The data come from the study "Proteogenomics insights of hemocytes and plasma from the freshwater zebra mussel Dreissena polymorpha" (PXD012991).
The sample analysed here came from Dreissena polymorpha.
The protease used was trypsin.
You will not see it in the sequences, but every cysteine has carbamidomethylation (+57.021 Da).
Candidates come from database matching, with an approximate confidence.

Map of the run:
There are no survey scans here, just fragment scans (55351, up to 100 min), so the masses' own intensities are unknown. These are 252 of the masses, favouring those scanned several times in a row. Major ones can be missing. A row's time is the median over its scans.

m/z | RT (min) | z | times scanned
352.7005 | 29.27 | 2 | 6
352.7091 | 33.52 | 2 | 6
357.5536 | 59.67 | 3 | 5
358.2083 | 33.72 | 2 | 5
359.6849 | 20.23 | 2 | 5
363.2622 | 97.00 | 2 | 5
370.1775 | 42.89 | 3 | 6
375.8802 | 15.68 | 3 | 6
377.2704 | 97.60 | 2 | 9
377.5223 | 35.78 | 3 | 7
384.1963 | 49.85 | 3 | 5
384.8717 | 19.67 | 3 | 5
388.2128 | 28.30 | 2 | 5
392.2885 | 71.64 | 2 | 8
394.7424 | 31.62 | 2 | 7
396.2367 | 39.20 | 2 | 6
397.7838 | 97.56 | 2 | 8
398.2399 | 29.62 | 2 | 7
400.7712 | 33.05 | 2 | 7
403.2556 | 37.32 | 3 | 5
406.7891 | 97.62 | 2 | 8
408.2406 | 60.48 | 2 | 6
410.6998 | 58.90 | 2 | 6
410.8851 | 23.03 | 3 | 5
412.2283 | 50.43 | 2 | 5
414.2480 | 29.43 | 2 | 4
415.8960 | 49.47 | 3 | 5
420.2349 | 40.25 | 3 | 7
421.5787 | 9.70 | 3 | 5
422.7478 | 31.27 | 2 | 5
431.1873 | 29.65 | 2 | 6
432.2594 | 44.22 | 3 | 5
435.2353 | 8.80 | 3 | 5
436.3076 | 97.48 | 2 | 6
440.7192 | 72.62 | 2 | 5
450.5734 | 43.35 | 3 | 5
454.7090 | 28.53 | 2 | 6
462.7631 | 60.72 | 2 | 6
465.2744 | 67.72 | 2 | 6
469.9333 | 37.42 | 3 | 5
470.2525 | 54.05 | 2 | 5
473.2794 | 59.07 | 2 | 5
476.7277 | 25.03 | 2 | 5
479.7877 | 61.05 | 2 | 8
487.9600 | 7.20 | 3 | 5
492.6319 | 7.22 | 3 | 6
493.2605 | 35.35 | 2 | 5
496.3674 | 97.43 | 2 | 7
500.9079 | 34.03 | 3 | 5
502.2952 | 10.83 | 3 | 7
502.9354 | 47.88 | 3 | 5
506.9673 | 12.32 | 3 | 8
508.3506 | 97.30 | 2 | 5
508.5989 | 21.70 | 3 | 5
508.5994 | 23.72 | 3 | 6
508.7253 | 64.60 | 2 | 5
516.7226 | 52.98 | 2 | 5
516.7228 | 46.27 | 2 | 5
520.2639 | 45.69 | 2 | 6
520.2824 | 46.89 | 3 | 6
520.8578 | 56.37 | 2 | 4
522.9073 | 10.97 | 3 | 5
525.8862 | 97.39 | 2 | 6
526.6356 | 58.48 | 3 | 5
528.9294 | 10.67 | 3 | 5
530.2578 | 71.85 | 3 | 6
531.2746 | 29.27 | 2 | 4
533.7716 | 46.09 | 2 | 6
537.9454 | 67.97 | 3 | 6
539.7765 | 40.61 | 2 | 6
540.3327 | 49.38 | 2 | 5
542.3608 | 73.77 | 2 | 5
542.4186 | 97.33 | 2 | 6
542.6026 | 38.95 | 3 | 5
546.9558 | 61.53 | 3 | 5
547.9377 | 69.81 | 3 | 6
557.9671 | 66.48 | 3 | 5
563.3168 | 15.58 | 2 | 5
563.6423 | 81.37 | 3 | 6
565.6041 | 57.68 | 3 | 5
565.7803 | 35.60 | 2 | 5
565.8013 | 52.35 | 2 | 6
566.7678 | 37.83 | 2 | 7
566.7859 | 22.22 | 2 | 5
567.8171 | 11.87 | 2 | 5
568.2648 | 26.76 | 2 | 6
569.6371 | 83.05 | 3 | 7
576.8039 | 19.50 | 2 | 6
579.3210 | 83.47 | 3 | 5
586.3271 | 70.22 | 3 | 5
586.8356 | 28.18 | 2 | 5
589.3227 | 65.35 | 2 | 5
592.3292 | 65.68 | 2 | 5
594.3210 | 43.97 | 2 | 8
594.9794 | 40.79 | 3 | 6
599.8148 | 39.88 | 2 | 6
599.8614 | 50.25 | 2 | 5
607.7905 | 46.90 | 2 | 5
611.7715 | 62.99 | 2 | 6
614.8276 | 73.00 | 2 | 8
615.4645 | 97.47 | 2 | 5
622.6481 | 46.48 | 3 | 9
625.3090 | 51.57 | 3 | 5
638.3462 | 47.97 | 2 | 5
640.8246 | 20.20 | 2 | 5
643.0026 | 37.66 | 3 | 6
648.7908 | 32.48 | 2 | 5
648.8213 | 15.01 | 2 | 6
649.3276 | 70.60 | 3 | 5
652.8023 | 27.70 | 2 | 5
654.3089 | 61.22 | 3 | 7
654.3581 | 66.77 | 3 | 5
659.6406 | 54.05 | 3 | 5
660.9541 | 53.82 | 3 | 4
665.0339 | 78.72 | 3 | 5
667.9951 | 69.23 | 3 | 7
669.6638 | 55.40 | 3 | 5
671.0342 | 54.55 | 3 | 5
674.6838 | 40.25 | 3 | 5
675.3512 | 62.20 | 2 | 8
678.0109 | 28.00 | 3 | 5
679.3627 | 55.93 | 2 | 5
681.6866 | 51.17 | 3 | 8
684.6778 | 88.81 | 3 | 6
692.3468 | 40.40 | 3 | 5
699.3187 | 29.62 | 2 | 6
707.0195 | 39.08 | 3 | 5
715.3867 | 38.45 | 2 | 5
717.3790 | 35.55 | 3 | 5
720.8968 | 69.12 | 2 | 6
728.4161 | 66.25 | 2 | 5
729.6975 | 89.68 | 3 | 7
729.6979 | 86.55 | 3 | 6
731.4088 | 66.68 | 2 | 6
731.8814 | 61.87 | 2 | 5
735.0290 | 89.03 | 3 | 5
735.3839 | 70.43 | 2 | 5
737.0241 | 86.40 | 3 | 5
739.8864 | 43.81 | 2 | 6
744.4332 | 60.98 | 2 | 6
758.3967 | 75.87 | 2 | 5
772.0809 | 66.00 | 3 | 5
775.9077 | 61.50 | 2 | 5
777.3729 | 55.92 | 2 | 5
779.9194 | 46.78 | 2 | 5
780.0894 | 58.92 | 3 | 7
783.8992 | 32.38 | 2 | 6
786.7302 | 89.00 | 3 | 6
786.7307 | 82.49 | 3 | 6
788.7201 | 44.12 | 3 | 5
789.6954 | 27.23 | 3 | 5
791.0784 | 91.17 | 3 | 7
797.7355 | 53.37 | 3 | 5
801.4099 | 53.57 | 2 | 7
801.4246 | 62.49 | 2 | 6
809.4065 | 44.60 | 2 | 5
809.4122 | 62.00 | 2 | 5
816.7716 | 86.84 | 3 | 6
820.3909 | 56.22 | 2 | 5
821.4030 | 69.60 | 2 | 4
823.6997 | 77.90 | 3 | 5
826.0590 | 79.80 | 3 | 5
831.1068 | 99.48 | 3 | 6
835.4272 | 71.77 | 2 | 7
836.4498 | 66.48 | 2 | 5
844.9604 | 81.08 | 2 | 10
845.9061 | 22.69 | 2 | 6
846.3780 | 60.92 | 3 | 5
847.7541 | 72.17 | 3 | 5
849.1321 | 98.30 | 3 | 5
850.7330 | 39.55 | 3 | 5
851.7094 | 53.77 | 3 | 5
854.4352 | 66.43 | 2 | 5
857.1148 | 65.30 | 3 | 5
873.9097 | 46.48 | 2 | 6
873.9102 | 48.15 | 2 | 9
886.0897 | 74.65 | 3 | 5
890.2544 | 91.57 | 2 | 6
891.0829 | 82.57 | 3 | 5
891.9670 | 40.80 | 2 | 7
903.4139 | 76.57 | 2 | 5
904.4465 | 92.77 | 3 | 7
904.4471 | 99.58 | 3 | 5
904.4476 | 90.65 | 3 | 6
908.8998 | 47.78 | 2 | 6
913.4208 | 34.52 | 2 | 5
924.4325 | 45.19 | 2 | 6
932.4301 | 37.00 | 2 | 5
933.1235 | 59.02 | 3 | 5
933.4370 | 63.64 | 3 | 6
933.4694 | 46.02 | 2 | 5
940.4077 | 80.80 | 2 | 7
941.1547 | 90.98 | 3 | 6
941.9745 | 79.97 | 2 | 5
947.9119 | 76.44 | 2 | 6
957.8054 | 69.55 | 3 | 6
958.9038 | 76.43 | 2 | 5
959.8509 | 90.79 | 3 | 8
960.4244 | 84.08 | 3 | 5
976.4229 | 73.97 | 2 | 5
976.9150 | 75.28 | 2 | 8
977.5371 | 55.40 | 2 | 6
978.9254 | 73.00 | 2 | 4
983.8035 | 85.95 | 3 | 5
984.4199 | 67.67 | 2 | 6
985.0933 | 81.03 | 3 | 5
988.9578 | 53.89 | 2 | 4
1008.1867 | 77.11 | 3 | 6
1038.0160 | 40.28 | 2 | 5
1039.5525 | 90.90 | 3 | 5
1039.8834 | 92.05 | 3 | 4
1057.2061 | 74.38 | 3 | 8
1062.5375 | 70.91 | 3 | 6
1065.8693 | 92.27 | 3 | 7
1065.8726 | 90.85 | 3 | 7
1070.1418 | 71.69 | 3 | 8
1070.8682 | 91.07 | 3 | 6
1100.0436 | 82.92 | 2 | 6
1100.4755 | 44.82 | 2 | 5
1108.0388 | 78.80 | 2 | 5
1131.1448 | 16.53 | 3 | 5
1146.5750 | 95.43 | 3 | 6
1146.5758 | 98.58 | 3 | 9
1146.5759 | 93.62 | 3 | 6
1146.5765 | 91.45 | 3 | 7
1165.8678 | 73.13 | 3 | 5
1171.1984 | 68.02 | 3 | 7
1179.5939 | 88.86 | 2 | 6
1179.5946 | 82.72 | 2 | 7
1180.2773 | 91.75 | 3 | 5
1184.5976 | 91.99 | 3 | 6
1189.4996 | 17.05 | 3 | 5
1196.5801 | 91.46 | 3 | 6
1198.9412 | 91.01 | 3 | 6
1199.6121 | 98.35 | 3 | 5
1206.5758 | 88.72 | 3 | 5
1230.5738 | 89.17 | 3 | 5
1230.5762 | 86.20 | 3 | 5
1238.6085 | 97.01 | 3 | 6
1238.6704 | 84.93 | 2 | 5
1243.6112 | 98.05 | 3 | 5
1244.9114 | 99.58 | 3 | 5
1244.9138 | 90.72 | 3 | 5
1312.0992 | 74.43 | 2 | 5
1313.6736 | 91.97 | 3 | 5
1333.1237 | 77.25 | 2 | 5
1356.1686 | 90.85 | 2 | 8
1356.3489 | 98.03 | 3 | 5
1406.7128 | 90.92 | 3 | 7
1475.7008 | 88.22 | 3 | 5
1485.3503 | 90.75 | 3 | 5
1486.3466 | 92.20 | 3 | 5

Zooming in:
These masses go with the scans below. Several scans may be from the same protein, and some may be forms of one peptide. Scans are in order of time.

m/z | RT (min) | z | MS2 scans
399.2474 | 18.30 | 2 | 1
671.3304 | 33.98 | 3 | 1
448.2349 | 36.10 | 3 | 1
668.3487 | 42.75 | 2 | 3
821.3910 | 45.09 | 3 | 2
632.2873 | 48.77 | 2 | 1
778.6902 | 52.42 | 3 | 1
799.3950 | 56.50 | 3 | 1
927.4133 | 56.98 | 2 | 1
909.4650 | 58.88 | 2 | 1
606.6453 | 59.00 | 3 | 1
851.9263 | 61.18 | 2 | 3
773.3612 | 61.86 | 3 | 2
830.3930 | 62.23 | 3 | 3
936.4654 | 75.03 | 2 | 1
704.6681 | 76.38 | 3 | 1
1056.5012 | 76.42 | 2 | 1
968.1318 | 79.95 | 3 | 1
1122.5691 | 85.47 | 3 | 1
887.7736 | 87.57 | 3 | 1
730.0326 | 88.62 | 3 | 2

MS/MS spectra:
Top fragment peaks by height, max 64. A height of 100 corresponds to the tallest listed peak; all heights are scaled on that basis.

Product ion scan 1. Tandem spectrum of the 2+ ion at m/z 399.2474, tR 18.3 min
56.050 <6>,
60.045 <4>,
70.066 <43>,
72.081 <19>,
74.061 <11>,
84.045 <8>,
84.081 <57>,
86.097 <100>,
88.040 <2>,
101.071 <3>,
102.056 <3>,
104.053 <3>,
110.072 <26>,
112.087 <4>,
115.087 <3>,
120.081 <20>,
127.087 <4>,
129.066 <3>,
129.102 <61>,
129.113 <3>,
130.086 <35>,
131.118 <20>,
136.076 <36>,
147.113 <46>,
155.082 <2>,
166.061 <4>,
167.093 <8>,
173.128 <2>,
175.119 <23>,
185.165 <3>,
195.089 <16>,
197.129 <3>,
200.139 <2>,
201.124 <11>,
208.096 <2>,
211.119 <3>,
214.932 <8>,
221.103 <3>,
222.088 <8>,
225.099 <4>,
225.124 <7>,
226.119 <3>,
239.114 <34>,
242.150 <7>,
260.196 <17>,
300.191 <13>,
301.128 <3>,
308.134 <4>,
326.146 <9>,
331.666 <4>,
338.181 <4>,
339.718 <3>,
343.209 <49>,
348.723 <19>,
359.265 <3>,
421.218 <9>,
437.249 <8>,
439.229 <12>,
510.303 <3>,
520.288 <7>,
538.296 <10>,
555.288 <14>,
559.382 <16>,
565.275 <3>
Annotated peaks: y1 147.113; y2 260.196; y3 359.265; y5 559.382; y6^2 348.723; b2 239.114; b3 326.146; b4 439.229; b5 538.296; y1-H2O 129.102; y1-NH3 130.086; y6-H2O^2 339.718; b2-H2O 221.103; b3-H2O 308.134; b4-H2O 421.218; b5-H2O 520.288; a1 74.061; a2 211.119; a5 510.303; internal SI-CO 173.128; internal SI 201.124; internal HS 225.099; internal SIV 300.191; internal HSI 338.181; internal HSIV 437.249; imm. S 60.045; imm. V 72.081; imm. K-NH3 84.081; imm. L/I 86.097; imm. H 110.072
Proposed sequence: THSIVIK [99%]
From: Coatomer subunit alpha (DPMN_160863, A0A9D4ENX9)

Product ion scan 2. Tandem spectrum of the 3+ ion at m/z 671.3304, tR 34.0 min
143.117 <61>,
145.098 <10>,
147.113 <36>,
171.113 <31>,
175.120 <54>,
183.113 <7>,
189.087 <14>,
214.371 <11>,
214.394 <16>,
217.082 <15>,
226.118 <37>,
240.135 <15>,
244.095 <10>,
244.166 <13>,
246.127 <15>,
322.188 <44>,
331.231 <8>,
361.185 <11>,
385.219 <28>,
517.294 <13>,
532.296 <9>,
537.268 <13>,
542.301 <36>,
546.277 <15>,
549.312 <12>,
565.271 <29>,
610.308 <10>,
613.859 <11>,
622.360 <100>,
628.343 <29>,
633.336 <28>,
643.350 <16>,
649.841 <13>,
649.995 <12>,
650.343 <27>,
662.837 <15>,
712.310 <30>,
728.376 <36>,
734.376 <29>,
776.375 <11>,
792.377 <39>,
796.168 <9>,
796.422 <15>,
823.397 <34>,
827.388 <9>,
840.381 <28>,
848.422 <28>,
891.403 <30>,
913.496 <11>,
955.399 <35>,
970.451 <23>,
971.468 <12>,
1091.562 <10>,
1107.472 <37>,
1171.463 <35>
Annotated peaks: y1 147.113; y6 792.377; b3 385.219; b4 532.296; b5 633.336; b6 734.376; b7 848.422; b9 1091.562; b9^2 546.277; b10^2 610.308; y6-CH4SO 728.376; y8-CH4SO 971.468; b9-H2O^2 537.268
Proposed sequence: RLDFTTNKDQPCM[Oxidation]QLK at M+1 [98%]
From: Coatomer subunit alpha (DPMN_160863, A0A9D4ENX9)

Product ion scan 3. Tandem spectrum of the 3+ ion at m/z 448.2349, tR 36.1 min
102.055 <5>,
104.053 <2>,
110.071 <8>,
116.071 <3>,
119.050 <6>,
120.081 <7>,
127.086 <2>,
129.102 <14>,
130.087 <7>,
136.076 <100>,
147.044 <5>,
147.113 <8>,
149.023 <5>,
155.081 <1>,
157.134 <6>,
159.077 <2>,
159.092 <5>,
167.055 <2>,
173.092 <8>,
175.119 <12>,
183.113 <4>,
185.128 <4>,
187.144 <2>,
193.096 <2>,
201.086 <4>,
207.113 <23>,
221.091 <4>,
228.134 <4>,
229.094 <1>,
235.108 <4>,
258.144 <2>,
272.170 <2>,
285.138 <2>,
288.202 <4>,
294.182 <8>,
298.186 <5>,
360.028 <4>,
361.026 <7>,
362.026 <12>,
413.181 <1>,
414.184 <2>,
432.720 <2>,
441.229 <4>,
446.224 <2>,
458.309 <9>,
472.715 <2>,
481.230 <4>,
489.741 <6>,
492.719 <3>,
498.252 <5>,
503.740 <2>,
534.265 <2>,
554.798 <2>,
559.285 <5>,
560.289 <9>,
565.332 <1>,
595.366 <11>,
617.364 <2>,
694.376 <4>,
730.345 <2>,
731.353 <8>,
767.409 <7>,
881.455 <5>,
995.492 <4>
Annotated peaks: y1 175.119; y2 288.202; y4 458.309; y5 595.366; y5^2 298.186; y7 767.409; y8 881.455; y8^2 441.229; y9 995.492; y9^2 498.252; y10^2 554.798; b2 235.108; y8-NH3^2 432.720; y9-NH3^2 489.741; a2 207.113; internal AL-CO 157.134; internal AL 185.128; internal LN 228.134; internal NN 229.094; imm. H 110.071; imm. Y 136.076
Proposed sequence: YALNNGDHGIIR [99%]
From: Coatomer subunit alpha (DPMN_160863, A0A9D4ENX9)

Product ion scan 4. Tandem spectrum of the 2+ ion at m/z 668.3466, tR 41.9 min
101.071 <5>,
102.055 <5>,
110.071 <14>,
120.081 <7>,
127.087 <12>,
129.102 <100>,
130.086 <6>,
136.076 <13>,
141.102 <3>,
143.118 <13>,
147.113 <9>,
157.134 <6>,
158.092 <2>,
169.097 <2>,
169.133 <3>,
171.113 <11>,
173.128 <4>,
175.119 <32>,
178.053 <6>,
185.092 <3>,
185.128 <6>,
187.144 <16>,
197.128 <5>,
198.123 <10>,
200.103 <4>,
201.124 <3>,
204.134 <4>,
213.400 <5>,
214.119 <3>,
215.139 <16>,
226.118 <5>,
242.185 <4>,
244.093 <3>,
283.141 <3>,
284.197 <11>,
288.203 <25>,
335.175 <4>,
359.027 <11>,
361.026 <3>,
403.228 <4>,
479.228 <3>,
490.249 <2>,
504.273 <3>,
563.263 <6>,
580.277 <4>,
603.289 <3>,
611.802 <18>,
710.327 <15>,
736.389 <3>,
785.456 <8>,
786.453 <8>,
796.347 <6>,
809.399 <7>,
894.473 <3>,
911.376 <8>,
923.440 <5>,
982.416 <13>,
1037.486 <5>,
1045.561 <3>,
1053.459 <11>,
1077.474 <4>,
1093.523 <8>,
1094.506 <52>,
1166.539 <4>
Annotated peaks: y1 175.119; y3 403.228; y4 563.263; y5 710.327; y6 809.399; y7 923.440; y8 1037.486; y9 1094.506; y10^2 611.802; b2 242.185; y1-NH3 158.092; y9-NH3 1077.474; y10-NH3^2 603.289; imm. F 120.081
Proposed sequence: IKGNNVFCLDR [99%]
From: Coatomer subunit alpha (DPMN_160863, A0A9D4ENX9)

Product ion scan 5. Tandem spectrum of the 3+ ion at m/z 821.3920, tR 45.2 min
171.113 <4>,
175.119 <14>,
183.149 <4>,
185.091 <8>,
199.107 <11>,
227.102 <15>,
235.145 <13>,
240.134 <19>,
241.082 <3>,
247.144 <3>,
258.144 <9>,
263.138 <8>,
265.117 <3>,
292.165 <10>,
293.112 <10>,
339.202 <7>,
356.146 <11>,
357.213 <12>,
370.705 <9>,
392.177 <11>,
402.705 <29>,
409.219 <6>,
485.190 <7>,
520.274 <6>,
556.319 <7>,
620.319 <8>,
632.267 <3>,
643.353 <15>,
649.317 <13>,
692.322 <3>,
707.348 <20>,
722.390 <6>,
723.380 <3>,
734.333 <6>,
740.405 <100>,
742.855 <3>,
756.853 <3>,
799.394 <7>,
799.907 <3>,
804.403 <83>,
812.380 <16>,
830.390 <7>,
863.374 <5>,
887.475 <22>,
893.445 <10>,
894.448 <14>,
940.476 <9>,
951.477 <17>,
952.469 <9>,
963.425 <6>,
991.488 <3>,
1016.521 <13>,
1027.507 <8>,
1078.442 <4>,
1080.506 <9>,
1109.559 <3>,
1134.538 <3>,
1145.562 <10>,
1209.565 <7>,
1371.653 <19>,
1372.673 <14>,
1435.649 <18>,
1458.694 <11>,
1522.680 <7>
Annotated peaks: y1 175.119; y5 620.319; y6 707.348; y7 804.403; y7^2 402.705; y8 951.477; y9 1080.506; y10 1209.565; y12 1435.649; y13 1522.680; b2 258.144; b3 357.213; b4 520.274; b5 649.317; b6 812.380; b7 940.476; b8 1027.507; y5-CH4SO 556.319; y6-CH4SO 643.353; y7-CH4SO 740.405; y7-CH4SO^2 370.705; y8-CH4SO 887.475; y9-CH4SO 1016.521; y10-CH4SO 1145.562; y12-CH4SO 1371.653; y16-NH3^2 963.425; b2-H2O 240.134; b3-H2O 339.202; internal SP 185.091; internal PE-CO 199.107; internal PE 227.102; internal VY-CO 235.145; internal VY 263.138; internal YE-CO 265.117; internal YK 292.165; internal YE 293.112; internal PEE 356.146; internal PEEE 485.190
Proposed sequence: KEVYEYKSPEEEFPSGM[Oxidation]LQR [99%]
From: Rho GDP-dissociation inhibitor (DPMN_025019, A0A9D4LPZ7)

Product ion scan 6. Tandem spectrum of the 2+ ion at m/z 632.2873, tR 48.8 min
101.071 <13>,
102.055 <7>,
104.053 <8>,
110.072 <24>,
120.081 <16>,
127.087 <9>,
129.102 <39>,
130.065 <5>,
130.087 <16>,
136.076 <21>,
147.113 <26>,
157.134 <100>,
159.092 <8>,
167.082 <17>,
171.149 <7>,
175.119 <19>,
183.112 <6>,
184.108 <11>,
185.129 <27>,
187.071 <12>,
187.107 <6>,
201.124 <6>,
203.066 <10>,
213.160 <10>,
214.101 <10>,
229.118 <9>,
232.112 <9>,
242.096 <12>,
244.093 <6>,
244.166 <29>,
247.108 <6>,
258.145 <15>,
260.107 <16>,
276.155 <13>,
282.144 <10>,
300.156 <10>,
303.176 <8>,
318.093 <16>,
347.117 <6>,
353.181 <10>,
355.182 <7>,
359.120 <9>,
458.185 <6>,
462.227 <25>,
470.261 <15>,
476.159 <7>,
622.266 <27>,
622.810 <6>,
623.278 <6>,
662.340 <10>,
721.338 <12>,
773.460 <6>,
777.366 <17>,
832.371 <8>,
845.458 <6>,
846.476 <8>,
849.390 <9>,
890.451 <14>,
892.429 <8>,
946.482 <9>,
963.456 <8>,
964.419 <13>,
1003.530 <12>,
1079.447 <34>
Annotated peaks: y1 147.113; y2 276.155; y4 622.266; y5 721.338; y6 849.390; y7 964.419; y8 1079.447; b2 185.129; b3 300.156; y1-H2O 129.102; y1-NH3 130.087; y2-H2O 258.145; y6-NH3 832.371; b3-H2O 282.144; a2 157.134; p-H2O^2 623.278; internal LD-CO 201.124; internal LD 229.118; internal VC-CO 232.112; internal DQ 244.093; internal VC 260.107; internal CW 347.117; internal DDQ 359.120; internal DDQV 458.185; internal CWE 476.159; imm. Q 101.071; imm. E 102.055; imm. W 159.092
Proposed sequence: ALDDQVCWEK [99%]
From: Coatomer subunit alpha (DPMN_160863, A0A9D4ENX9)

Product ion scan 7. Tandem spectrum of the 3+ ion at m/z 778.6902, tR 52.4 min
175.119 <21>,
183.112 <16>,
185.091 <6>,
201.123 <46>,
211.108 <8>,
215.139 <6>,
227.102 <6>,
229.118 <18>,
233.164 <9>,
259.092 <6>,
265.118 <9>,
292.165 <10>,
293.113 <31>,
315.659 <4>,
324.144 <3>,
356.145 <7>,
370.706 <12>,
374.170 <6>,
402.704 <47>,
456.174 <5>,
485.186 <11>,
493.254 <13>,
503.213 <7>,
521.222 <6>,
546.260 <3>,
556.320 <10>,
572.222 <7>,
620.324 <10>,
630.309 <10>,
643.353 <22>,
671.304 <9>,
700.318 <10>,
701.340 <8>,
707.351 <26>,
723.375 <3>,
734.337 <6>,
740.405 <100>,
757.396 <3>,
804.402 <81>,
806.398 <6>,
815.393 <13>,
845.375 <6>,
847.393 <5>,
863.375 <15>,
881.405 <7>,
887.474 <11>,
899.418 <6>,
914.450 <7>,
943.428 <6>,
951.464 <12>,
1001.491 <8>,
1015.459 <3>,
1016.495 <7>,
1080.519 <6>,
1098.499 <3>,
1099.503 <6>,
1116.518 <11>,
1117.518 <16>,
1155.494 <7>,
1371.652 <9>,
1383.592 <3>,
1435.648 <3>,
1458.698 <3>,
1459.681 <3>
Relative to scan 5, the neutral mass is about 128.11 Da lighter. Shared peaks include that scan's y1, y5, y6, y7, y7^2, y8, y9 and y12. Shifted by that mass: that scan's b5 to 521.222 (b4 here), b8 to 899.418 (b7 here).
Annotated peaks: y1 175.119; y5 620.324; y6 707.351; y7 804.402; y7^2 402.704; y8 951.464; y9 1080.519; y12 1435.648; b2 229.118; b4 521.222; b7 899.418; b11 1383.592; y5-CH4SO 556.320; y6-CH4SO 643.353; y7-CH4SO 740.405; y7-CH4SO^2 370.706; y8-CH4SO 887.474; y12-CH4SO 1371.652; b2-H2O 211.108; b3-H2O 374.170; b4-H2O 503.213; b7-H2O 881.405; a2 201.123; internal PEE 356.145; internal YEY 456.174; internal PEEE 485.186
Proposed sequence: EVYEYKSPEEEFPSGM[Oxidation]LQR [99%]
From: Rho GDP-dissociation inhibitor (DPMN_025019, A0A9D4LPZ7)

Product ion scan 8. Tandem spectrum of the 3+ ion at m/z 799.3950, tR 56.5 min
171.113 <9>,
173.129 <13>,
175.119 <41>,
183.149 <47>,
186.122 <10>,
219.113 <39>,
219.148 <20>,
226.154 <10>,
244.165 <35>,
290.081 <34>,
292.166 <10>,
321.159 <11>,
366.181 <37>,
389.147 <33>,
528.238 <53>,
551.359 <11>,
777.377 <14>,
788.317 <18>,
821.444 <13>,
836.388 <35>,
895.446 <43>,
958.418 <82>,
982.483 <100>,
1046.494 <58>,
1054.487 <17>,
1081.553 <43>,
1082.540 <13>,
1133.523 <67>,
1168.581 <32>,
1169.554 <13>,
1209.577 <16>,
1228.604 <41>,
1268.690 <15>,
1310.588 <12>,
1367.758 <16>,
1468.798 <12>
Annotated peaks: y4 551.359; y8 895.446; y9 982.483; y10 1081.553; y11 1228.604; b2 171.113; b8 958.418; b9^2 528.238
Proposed sequence: GICFHSQQPLFVSGGDDYKIK [90%]
From: Coatomer subunit alpha (DPMN_160863, A0A9D4ENX9)

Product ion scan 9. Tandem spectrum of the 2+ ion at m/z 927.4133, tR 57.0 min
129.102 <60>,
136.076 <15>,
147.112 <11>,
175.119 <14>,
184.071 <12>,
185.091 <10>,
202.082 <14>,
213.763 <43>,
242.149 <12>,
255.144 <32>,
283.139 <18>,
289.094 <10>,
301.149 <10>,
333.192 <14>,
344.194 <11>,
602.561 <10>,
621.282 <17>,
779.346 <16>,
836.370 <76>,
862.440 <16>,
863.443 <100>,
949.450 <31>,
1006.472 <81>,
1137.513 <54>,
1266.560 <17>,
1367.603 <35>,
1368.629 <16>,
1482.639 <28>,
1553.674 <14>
Annotated peaks: y1 147.112; y2 333.192; y4 621.282; y6 779.346; y7 836.370; y8 949.450; y9 1006.472; y10 1137.513; y11 1266.560; y12 1367.603; y13 1482.639; y14 1553.674; b3 202.082; b4 301.149; y1-H2O 129.102; b3-H2O 184.071; b4-H2O 283.139; internal CQ 289.094
Proposed sequence: GGSVADTEMGLGGTCQWK [99%]
From: Protein transport protein SEC23 (DPMN_096295, A0A9D4L8G5)

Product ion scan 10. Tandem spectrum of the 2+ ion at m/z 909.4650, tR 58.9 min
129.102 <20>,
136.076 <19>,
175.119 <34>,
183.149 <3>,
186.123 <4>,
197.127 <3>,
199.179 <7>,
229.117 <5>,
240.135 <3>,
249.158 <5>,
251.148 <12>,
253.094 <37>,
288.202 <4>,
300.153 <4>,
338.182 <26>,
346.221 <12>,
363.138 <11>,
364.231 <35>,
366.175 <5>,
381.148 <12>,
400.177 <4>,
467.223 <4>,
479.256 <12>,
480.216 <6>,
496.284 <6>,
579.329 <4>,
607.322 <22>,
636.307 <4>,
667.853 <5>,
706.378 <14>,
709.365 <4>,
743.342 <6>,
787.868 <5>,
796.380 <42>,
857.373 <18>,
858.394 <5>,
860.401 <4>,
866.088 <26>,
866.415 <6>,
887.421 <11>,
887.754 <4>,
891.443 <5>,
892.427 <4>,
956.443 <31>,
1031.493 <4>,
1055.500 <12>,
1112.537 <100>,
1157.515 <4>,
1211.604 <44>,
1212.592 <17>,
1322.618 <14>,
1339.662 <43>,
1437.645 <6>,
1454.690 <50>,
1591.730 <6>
Annotated peaks: y1 175.119; y2 338.182; y3 467.223; y5 743.342; y6 857.373; y7 956.443; y8 1055.500; y9 1112.537; y10 1211.604; y11 1339.662; y12 1454.690; y13 1591.730; y13^2 796.380; b3 364.231; b4 479.256; b5 607.322; b6 706.378; y11-NH3 1322.618; y12-NH3 1437.645; y13-NH3^2 787.868; b3-H2O 346.221; b12-NH3^2 667.853; a2 199.179; internal LH 251.148; internal HD 253.094; internal LHD 366.175; internal HDQV 480.216; imm. Y 136.076
Proposed sequence: LLHDQVGVVNFEEYR [99%]
From: Coatomer subunit alpha (DPMN_160863, A0A9D4ENX9)

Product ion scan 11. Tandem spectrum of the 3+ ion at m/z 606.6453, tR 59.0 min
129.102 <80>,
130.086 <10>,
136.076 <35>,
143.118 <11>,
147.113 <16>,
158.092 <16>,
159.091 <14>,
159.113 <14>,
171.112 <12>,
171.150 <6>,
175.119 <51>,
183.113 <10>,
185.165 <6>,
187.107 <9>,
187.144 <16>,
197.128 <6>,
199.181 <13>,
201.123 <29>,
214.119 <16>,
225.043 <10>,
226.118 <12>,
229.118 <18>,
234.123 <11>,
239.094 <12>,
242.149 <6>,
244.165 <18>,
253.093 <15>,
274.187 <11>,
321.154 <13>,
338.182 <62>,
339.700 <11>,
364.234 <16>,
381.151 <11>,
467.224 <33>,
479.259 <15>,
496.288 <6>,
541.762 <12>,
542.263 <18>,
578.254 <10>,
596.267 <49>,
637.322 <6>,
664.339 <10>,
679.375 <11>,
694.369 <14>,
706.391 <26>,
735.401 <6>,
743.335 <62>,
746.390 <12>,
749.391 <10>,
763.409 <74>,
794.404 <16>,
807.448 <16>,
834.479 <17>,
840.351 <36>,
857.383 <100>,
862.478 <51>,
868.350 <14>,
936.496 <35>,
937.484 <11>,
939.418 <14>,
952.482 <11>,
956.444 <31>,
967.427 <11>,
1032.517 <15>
Same neutral mass as scan 10, at another charge and at about the same time. Recurring here: scan 10's b4, b6, y1, y2, y3, y5, y6 and y7.
Annotated peaks: y1 175.119; y2 338.182; y3 467.224; y4 596.267; y5 743.335; y6 857.383; y7 956.444; b3 364.234; b4 479.259; b6 706.391; b7 763.409; b8 862.478; y1-NH3 158.092; y2-NH3 321.154; y4-H2O 578.254; y6-NH3 840.351; y7-NH3 939.418; b7-NH3 746.390; a2 199.181; a8 834.479; internal VN 214.119; internal HD 253.093; internal HDQ 381.151; imm. Y 136.076
Proposed sequence: LLHDQVGVVNFEEYR [99%]
From: Coatomer subunit alpha (DPMN_160863, A0A9D4ENX9)

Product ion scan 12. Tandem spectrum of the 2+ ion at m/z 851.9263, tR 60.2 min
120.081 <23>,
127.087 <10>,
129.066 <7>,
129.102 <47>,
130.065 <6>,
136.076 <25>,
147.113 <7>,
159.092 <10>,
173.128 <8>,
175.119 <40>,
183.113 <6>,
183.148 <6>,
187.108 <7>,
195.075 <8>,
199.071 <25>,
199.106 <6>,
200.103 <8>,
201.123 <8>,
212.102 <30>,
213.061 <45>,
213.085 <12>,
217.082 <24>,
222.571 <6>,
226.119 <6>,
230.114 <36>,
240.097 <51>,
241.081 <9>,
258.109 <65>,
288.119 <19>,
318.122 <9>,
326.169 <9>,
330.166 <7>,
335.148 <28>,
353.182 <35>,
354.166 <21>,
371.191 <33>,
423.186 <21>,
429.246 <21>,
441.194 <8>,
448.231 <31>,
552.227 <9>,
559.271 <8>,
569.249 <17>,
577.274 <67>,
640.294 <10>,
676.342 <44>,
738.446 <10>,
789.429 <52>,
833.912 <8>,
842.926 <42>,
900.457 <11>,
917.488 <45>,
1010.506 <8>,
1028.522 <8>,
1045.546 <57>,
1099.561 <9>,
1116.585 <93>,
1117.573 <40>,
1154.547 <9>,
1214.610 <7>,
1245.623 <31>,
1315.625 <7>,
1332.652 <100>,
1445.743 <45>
Annotated peaks: y1 175.119; y2 335.148; y3 448.231; y4 577.274; y5 676.342; y6 789.429; y7 917.488; y8 1045.546; y9 1116.585; y10 1245.623; y11 1332.652; y12 1445.743; b2 258.109; b3 371.191; y2-NH3 318.122; y4-H2O 559.271; y7-NH3 900.457; y8-NH3 1028.522; y9-NH3 1099.561; y11-NH3 1315.625; b2-H2O 240.097; b2-NH3 241.081; b3-H2O 353.182; b3-NH3 354.166; b4-NH3 441.194; b5-H2O 569.249; b6-H2O 640.294; a2 230.114; p-H2O^2 842.926; internal IS-CO 173.128; internal IS-H2O 183.113; internal SE-H2O 199.071; internal AQ 200.103; internal IS 201.123; internal SE 217.082; internal SEA 288.119; internal EIS 330.166
Proposed sequence: QEISEAQQLVEICR [99%]
From: Coatomer subunit alpha (DPMN_160863, A0A9D4ENX9)

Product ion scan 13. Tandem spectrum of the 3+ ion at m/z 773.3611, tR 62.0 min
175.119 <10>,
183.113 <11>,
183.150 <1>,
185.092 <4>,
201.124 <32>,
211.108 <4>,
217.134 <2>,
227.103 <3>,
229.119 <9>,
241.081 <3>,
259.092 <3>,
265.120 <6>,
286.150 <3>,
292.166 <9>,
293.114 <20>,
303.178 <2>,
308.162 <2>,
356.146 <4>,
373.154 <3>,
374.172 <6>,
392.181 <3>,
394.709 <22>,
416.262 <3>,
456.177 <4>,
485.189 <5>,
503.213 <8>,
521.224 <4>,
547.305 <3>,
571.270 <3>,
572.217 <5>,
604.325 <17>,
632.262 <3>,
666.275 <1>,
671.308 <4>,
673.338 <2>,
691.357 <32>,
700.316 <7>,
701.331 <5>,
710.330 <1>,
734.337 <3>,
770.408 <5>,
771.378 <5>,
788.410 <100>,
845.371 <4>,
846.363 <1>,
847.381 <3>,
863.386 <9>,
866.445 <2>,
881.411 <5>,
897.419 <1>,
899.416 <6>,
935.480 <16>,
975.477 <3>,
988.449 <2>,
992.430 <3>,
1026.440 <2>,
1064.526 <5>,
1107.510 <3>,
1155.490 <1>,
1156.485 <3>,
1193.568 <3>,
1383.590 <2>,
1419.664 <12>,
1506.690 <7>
Relative to scan 7, this peptide measures about 15.99 Da lighter. Shared peaks include that scan's b2, b4, b7, b11 and y1. Moved by the same mass, divided by the ion's charge: that scan's y5 to 604.325, y6 to 691.357, y7 to 788.410, y7^2 to 394.709, y8 to 935.480.
Annotated peaks: y1 175.119; y2 303.178; y3 416.262; y4 547.305; y5 604.325; y6 691.357; y7 788.410; y7^2 394.709; y8 935.480; y9 1064.526; y10 1193.568; y12 1419.664; y12^2 710.330; y13 1506.690; b2 229.119; b3 392.181; b4 521.224; b7 899.416; b11 1383.590; y2-NH3 286.150; y7-NH3 771.378; y12-H2O^2 701.331; b2-H2O 211.108; b3-H2O 374.172; b4-H2O 503.213; b5-H2O 666.275; b7-H2O 881.411; b9-H2O 1107.510; a2 201.124; internal SP 185.092; internal PE 227.103; internal EE-H2O 241.081; internal EE 259.092; internal YE-CO 265.120; internal YK 292.166; internal YE 293.114; internal PEE 356.146; internal PSGM 373.154; internal YEY 456.177; internal PEEE 485.189; internal PEEEF 632.262
Proposed sequence: EVYEYKSPEEEFPSGMLQR [99%]
From: Rho GDP-dissociation inhibitor (DPMN_025019, A0A9D4LPZ7)

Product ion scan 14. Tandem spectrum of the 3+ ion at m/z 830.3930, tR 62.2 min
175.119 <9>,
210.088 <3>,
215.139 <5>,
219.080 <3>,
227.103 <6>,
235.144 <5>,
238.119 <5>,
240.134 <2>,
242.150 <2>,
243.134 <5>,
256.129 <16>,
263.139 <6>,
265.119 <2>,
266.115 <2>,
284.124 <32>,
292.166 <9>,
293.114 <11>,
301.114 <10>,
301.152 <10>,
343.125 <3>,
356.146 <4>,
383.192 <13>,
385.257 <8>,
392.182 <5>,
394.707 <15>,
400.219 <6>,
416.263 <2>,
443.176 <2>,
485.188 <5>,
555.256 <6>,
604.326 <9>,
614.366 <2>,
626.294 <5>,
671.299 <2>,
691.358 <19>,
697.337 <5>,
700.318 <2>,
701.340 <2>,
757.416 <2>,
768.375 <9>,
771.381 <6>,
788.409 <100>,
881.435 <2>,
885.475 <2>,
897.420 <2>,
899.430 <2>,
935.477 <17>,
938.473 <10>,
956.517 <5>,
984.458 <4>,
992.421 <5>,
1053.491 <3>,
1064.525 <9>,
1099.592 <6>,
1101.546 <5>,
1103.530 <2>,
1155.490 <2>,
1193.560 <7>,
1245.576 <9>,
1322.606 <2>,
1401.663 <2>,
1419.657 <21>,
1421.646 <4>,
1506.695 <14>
Relative to scan 13, this peptide measures about 171.10 Da heavier. Shared peaks include that scan's y6, y7, y7^2, y8, y9, y10, y12 and y13. Shifted by that mass: that scan's b2 to 400.219 (b3 here).
Annotated peaks: y1 175.119; y3 416.263; y5 604.326; y6 691.358; y7 788.409; y7^2 394.707; y8 935.477; y9 1064.525; y10 1193.560; y11 1322.606; y12 1419.657; y13 1506.695; y15^2 899.430; b2 301.152; b3 400.219; y7-NH3 771.381; y12-H2O 1401.663; b2-NH3 284.124; b3-NH3 383.192; b8-NH3 1053.491; internal PE 227.103; internal VY-CO 235.144; internal LQ 242.150; internal VY 263.139; internal YE-CO 265.119; internal YK 292.166; internal YE 293.114; internal PEE 356.146; internal EVY 392.182; internal SPEE 443.176; internal PEEE 485.188
Proposed sequence: K[Carbamyl]EVYEYKSPEEEFPSGMLQR [50%]; alternatively [Carbamyl]-KEVYEYKSPEEEFPSGMLQR [40%]
These differ only in where the modification sits.
From: Rho GDP-dissociation inhibitor (DPMN_025019, A0A9D4LPZ7)

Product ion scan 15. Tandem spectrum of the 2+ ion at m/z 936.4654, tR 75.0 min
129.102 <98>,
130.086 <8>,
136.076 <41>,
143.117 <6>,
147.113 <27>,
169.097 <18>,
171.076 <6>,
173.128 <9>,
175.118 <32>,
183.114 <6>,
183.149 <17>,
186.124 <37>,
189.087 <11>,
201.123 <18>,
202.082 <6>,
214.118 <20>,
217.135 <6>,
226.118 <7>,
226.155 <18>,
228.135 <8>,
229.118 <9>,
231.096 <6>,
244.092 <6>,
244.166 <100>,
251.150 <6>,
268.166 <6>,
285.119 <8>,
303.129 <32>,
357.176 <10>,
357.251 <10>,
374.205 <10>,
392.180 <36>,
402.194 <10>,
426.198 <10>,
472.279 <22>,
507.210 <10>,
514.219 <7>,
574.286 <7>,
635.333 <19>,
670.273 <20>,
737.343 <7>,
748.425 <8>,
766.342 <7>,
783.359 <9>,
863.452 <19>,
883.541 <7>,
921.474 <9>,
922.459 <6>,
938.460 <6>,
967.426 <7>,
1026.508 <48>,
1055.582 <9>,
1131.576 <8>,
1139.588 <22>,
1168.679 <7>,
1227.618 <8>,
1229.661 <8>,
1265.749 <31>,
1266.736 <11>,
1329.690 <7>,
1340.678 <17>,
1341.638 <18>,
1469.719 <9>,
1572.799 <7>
Annotated peaks: y1 147.113; y2 244.166; y3 357.251; y4 472.279; y5 635.333; y6 748.425; y7 863.452; y8 1026.508; y9 1139.588; y11 1340.678; y12 1469.719; b2 189.087; b3 303.129; b4 402.194; y1-H2O 129.102; y1-NH3 130.086; y2-H2O 226.155; b2-H2O 171.076; b3-H2O 285.119; b5-NH3 514.219; a4 374.205; internal SI-CO 173.128; internal SI-H2O 183.114; internal NV-CO 186.124; internal SI 201.123; internal SN 202.082; internal NV 214.118; internal VE 229.118; internal EN 244.092; internal IYD 392.180; internal DLYD 507.210; imm. Y 136.076
Proposed sequence: TSNVENSIYDLYDIPK at M+1 [90%]
From: Coatomer subunit alpha (DPMN_160863, A0A9D4ENX9)

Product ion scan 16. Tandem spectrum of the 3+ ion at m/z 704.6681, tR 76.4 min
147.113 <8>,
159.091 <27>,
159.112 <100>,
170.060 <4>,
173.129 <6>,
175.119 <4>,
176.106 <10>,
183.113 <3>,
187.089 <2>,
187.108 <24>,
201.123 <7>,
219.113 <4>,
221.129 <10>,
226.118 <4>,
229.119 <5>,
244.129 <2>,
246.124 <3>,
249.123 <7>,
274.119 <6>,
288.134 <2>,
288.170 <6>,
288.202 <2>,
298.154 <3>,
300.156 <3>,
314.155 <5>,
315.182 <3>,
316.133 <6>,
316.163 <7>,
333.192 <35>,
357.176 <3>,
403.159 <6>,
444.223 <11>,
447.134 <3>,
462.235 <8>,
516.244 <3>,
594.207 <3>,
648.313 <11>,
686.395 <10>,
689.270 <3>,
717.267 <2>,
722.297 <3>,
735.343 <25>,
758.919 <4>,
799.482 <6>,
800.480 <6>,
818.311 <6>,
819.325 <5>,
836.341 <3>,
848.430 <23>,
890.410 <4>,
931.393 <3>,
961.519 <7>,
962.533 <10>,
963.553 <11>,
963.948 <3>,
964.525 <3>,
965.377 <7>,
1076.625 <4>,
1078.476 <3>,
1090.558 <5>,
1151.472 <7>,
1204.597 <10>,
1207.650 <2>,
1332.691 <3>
Annotated peaks: y1 147.113; y2 333.192; y3 462.235; y4 648.313; y5 735.343; y6 848.430; y7 961.519; y8 1090.558; y9 1204.597; y10 1332.691; b2 187.108; b15^2 890.410; y2-H2O 315.182; y3-H2O 444.223; b3-H2O 316.163; a2 159.112; internal LS-CO 173.129; internal LS-H2O 183.113; internal LS 201.123; internal FT-CO 221.129; internal DK 244.129; internal SW-CO 246.124; internal FT 249.123; internal SW 274.119; internal NEI 357.176; internal SWE 403.159; internal TDDD 447.134; internal LSWE 516.244; imm. W 159.091
Proposed sequence: SVFTDDDKNEILSWEWK [99%]
From: Rho GDP-dissociation inhibitor (DPMN_025019, A0A9D4LPZ7)

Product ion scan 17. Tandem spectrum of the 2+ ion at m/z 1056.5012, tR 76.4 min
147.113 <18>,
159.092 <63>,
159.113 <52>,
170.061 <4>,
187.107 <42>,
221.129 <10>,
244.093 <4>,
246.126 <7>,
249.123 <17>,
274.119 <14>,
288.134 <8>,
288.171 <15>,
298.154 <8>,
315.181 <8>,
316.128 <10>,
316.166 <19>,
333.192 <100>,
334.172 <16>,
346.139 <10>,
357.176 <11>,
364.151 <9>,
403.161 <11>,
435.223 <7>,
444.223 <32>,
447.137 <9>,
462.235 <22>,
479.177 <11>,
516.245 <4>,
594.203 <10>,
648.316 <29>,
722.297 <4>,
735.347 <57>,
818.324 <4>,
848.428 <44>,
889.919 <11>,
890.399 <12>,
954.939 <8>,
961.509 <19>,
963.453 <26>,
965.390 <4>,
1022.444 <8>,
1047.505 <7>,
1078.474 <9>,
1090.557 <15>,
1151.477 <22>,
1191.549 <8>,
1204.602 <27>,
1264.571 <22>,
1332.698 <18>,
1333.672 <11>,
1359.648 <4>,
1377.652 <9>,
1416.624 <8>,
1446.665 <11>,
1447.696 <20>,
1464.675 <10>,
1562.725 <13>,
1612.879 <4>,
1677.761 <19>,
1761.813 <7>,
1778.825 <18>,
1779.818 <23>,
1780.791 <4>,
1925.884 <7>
The same neutral mass as scan 16, in a different charge state and at about the same time. Shared peaks include scan 16's y3, y4, y5, y6, y7, y8, y9 and y10.
Annotated peaks: y1 147.113; y2 333.192; y3 462.235; y4 648.316; y5 735.347; y6 848.428; y7 961.509; y8 1090.557; y9 1204.602; y10 1332.698; y11 1447.696; y12 1562.725; y13 1677.761; y14 1778.825; y14^2 889.919; y15 1925.884; y15^2 963.453; b2 187.107; b3 334.172; b4 435.223; b9 1022.444; b10 1151.477; b11 1264.571; b12 1377.652; b13 1464.675; b15 1779.818; b15^2 890.399; y2-H2O 315.181; y3-H2O 444.223; y15-NH3^2 954.939; b3-H2O 316.166; b12-H2O 1359.648; b13-H2O 1446.665; b15-H2O 1761.813; a2 159.113; p-H2O^2 1047.505; internal FT-CO 221.129; internal NE 244.093; internal FT 249.123; internal SW 274.119; internal WE-CO 288.134; internal WE 316.128; internal FTD-H2O 346.139; internal NEI 357.176; internal FTD 364.151; internal SWE 403.161; internal TDDD 447.137; internal FTDD 479.177; internal LSWE 516.245; imm. W 159.092
Proposed sequence: SVFTDDDKNEILSWEWK [99%]
From: Rho GDP-dissociation inhibitor (DPMN_025019, A0A9D4LPZ7)

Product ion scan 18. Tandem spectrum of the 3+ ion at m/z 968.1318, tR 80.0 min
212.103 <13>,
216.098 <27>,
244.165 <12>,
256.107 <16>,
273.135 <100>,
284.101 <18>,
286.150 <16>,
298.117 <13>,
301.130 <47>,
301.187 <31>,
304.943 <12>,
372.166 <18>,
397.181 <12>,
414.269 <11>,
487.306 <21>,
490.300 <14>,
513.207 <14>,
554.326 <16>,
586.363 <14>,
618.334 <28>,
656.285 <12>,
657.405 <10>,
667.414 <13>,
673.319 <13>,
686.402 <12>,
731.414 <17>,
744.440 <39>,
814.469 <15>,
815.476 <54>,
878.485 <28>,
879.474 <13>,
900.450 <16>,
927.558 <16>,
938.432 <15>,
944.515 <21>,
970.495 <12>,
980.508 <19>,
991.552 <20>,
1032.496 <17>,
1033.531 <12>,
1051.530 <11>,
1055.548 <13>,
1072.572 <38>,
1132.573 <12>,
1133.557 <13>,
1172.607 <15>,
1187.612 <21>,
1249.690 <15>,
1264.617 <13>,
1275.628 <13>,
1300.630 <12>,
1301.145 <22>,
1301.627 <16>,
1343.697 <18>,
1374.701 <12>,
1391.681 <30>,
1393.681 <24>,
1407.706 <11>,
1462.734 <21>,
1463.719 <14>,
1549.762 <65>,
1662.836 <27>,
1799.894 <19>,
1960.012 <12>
Annotated peaks: y4 487.306; y5 586.363; y6 657.405; y7 744.440; y8 815.476; y9 944.515; y10 1072.572; y11 1187.612; y13 1391.681; y14 1462.734; y15 1549.762; y16 1662.836; y17 1799.894; y17^2 900.450; y25^2 1301.145; b2 301.130; b3 372.166; y10-NH3 1055.548; b2-NH3 284.101; a2 273.135; internal SAG 216.098
Proposed sequence: NWADASTN[Deamidated]IQHISAGFDQEASAVLQAR at M+1 [65%]; alternatively NWADASTNIQHISAGFDQEASAVLQAR at M+2 [15%]; alternatively NWADASTNIQ[Deamidated]HISAGFDQEASAVLQAR at M+1 [10%]
Either deamidation, or the instrument picked a heavier isotope.
From: Protein transport protein SEC23 (DPMN_096295, A0A9D4L8G5)

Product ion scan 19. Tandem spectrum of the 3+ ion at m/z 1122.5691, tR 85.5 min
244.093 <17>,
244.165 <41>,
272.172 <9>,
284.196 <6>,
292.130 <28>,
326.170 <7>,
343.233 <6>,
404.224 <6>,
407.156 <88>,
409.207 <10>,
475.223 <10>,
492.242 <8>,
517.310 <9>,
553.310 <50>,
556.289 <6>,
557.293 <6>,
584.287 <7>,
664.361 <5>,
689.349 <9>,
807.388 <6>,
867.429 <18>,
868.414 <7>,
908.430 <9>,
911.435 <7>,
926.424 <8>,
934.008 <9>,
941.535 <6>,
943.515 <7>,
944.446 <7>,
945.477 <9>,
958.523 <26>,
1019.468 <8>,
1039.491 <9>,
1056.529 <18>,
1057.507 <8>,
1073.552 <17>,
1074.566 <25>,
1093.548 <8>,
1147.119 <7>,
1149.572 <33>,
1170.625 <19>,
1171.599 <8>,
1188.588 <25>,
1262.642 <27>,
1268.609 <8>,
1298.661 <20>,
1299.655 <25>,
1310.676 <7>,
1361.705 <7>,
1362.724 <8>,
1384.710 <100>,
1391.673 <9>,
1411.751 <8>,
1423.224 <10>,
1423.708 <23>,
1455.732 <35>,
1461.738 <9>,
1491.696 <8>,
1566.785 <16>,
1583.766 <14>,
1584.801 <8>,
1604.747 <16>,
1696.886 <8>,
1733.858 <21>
Annotated peaks: y3 404.224; y4 517.310; y8 958.523; y9 1073.552; y10 1188.588; y12 1384.710; y13 1455.732; y15 1696.886; y24^2 1423.224; b2 292.130; b3 407.156; y9-NH3 1056.529; y14-NH3 1566.785; internal DLP 326.170
Proposed sequence: YQDLPEYENFKQLLQAPVDDAQEILQTR at M+1 [65%]; alternatively YQDLPEYEN[Deamidated]FKQLLQAPVDDAQEILQTR [20%]; alternatively YQDLPEYENFKQ[Deamidated]LLQAPVDDAQEILQTR [5%]
Either deamidation, or the instrument picked a heavier isotope.
From: Protein transport protein SEC23 (DPMN_096295, A0A9D4L8G5)

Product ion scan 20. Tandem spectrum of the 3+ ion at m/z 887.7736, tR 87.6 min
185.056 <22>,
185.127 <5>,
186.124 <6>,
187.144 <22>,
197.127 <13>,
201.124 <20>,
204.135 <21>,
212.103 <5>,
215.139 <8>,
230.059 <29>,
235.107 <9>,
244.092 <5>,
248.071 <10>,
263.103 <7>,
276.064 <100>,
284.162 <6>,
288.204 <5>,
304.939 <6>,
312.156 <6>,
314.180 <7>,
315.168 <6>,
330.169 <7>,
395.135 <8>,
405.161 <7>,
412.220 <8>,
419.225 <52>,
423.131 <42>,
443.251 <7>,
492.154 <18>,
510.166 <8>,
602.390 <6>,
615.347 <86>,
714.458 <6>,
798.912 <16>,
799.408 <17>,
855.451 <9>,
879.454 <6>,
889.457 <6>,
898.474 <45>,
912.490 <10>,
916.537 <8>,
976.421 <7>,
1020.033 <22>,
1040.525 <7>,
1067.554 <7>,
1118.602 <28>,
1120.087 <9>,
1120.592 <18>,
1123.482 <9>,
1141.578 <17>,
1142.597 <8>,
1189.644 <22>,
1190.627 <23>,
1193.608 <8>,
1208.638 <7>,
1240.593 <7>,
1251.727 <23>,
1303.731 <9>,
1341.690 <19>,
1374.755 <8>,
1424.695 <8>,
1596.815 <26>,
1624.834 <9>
Annotated peaks: y2 204.135; y4 419.225; y6 615.347; y8 898.474; y14 1596.815; y14^2 798.912; y15^2 855.451; y18^2 1020.033; y20^2 1120.087; y21^2 1193.608; b2 276.064; b3 423.131; b4 510.166; y2-H2O 186.124; y3-H2O 314.180; y3-NH3 315.168; y19-H2O^2 1067.554; b4-H2O 492.154; a2 248.071; a3 395.135; internal LT-CO 187.144; internal PV 197.127; internal SL 201.124; internal LT 215.139; internal FS 235.107; internal DF 263.103; internal PVS 284.162; internal PVSQ 412.220; internal LTDL 443.251; y14^2 M+1 799.408; y20^2 M+1 1120.592
Proposed sequence: CDFSLTDLLGELQRDPWPVSQGK [90%]
From: Protein transport protein SEC23 (DPMN_096295, A0A9D4L8G5)

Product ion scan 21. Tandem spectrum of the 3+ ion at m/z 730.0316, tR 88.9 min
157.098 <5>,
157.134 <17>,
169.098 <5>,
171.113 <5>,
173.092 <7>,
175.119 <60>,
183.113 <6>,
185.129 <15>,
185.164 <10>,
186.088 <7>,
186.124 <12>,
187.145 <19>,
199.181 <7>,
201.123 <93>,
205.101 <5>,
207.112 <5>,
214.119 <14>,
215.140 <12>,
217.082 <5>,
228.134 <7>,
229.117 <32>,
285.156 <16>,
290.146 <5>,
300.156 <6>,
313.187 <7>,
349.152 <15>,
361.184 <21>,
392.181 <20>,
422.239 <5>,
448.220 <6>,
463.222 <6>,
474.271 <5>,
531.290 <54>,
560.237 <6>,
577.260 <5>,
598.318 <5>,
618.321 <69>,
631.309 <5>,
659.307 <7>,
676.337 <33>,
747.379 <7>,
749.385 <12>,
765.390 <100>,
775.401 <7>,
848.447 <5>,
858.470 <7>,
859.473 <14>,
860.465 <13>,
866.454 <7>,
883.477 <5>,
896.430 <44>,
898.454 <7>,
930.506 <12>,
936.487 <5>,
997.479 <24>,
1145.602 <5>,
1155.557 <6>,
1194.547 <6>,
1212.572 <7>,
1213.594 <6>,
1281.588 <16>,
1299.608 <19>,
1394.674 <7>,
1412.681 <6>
Annotated peaks: none
Proposed sequence: unassigned
Seems to contain ions of: DLYANVVLSGGTTMFSGIADR, charge 3, m/z 729.70; its peaks: y1 175.119; b2 229.117; y2 290.146; y3 361.184; b3 392.181; b4 463.222; y4 474.271; y5 531.290; b5 577.260; y6 618.321; y7 765.390; b7 775.401; y8 896.430; y9 997.479; y12 1212.572; y13 1299.608; y14 1412.681

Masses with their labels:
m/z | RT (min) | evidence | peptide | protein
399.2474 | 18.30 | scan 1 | THSIVIK | Coatomer subunit alpha (A0A9D4ENX9)
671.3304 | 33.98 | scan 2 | RLDFTTNKDQPCM[Oxidation]QLK at M+1 | Coatomer subunit alpha (A0A9D4ENX9)
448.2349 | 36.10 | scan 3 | YALNNGDHGIIR | Coatomer subunit alpha (A0A9D4ENX9)
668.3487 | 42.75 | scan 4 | IKGNNVFCLDR | Coatomer subunit alpha (A0A9D4ENX9)
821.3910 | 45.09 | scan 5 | KEVYEYKSPEEEFPSGM[Oxidation]LQR | Rho GDP-dissociation inhibitor (A0A9D4LPZ7)
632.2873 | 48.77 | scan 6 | ALDDQVCWEK | Coatomer subunit alpha (A0A9D4ENX9)
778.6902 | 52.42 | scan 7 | EVYEYKSPEEEFPSGM[Oxidation]LQR | Rho GDP-dissociation inhibitor (A0A9D4LPZ7)
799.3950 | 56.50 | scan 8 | GICFHSQQPLFVSGGDDYKIK | Coatomer subunit alpha (A0A9D4ENX9)
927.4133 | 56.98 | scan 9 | GGSVADTEMGLGGTCQWK | Protein transport protein SEC23 (A0A9D4L8G5)
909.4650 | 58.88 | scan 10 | LLHDQVGVVNFEEYR | Coatomer subunit alpha (A0A9D4ENX9)
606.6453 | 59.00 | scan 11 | LLHDQVGVVNFEEYR | Coatomer subunit alpha (A0A9D4ENX9)
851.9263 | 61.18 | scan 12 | QEISEAQQLVEICR | Coatomer subunit alpha (A0A9D4ENX9)
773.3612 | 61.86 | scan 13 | EVYEYKSPEEEFPSGMLQR | Rho GDP-dissociation inhibitor (A0A9D4LPZ7)
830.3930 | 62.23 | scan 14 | K[Carbamyl]EVYEYKSPEEEFPSGMLQR (site uncertain) | Rho GDP-dissociation inhibitor (A0A9D4LPZ7)
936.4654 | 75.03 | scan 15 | TSNVENSIYDLYDIPK at M+1 | Coatomer subunit alpha (A0A9D4ENX9)
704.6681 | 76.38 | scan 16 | SVFTDDDKNEILSWEWK | Rho GDP-dissociation inhibitor (A0A9D4LPZ7)
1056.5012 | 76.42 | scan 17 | SVFTDDDKNEILSWEWK | Rho GDP-dissociation inhibitor (A0A9D4LPZ7)
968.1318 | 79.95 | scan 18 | NWADASTN[Deamidated]IQHISAGFDQEASAVLQAR at M+1 (uncertain) | Protein transport protein SEC23 (A0A9D4L8G5)
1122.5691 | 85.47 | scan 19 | YQDLPEYENFKQLLQAPVDDAQEILQTR at M+1 (uncertain) | Protein transport protein SEC23 (A0A9D4L8G5)
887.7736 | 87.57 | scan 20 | CDFSLTDLLGELQRDPWPVSQGK | Protein transport protein SEC23 (A0A9D4L8G5)
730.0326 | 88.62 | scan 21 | unassigned | -

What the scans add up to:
- Scans 1, 2, 3, 4, 6, 8, 10, 11, 12 and 15: 9 peptides of Coatomer subunit alpha (DPMN_160863, A0A9D4ENX9). These scans cover residues 118-138, 407-422, 447-462, 497-503, 616-627, 638-648, 732-741, 1003-1017 and 1106-1119 of its 1285 residues.
- Scans 5, 7, 13, 14, 16 and 17: 3 peptides of Rho GDP-dissociation inhibitor (DPMN_025019, A0A9D4LPZ7). These scans cover residues 9-28 and 35-51 of its 60 residues.
- Scans 9, 18, 19 and 20: 4 peptides of Protein transport protein SEC23 (DPMN_096295, A0A9D4L8G5). These scans cover residues 238-260, 432-449, 504-530 and 674-701 of its 767 residues.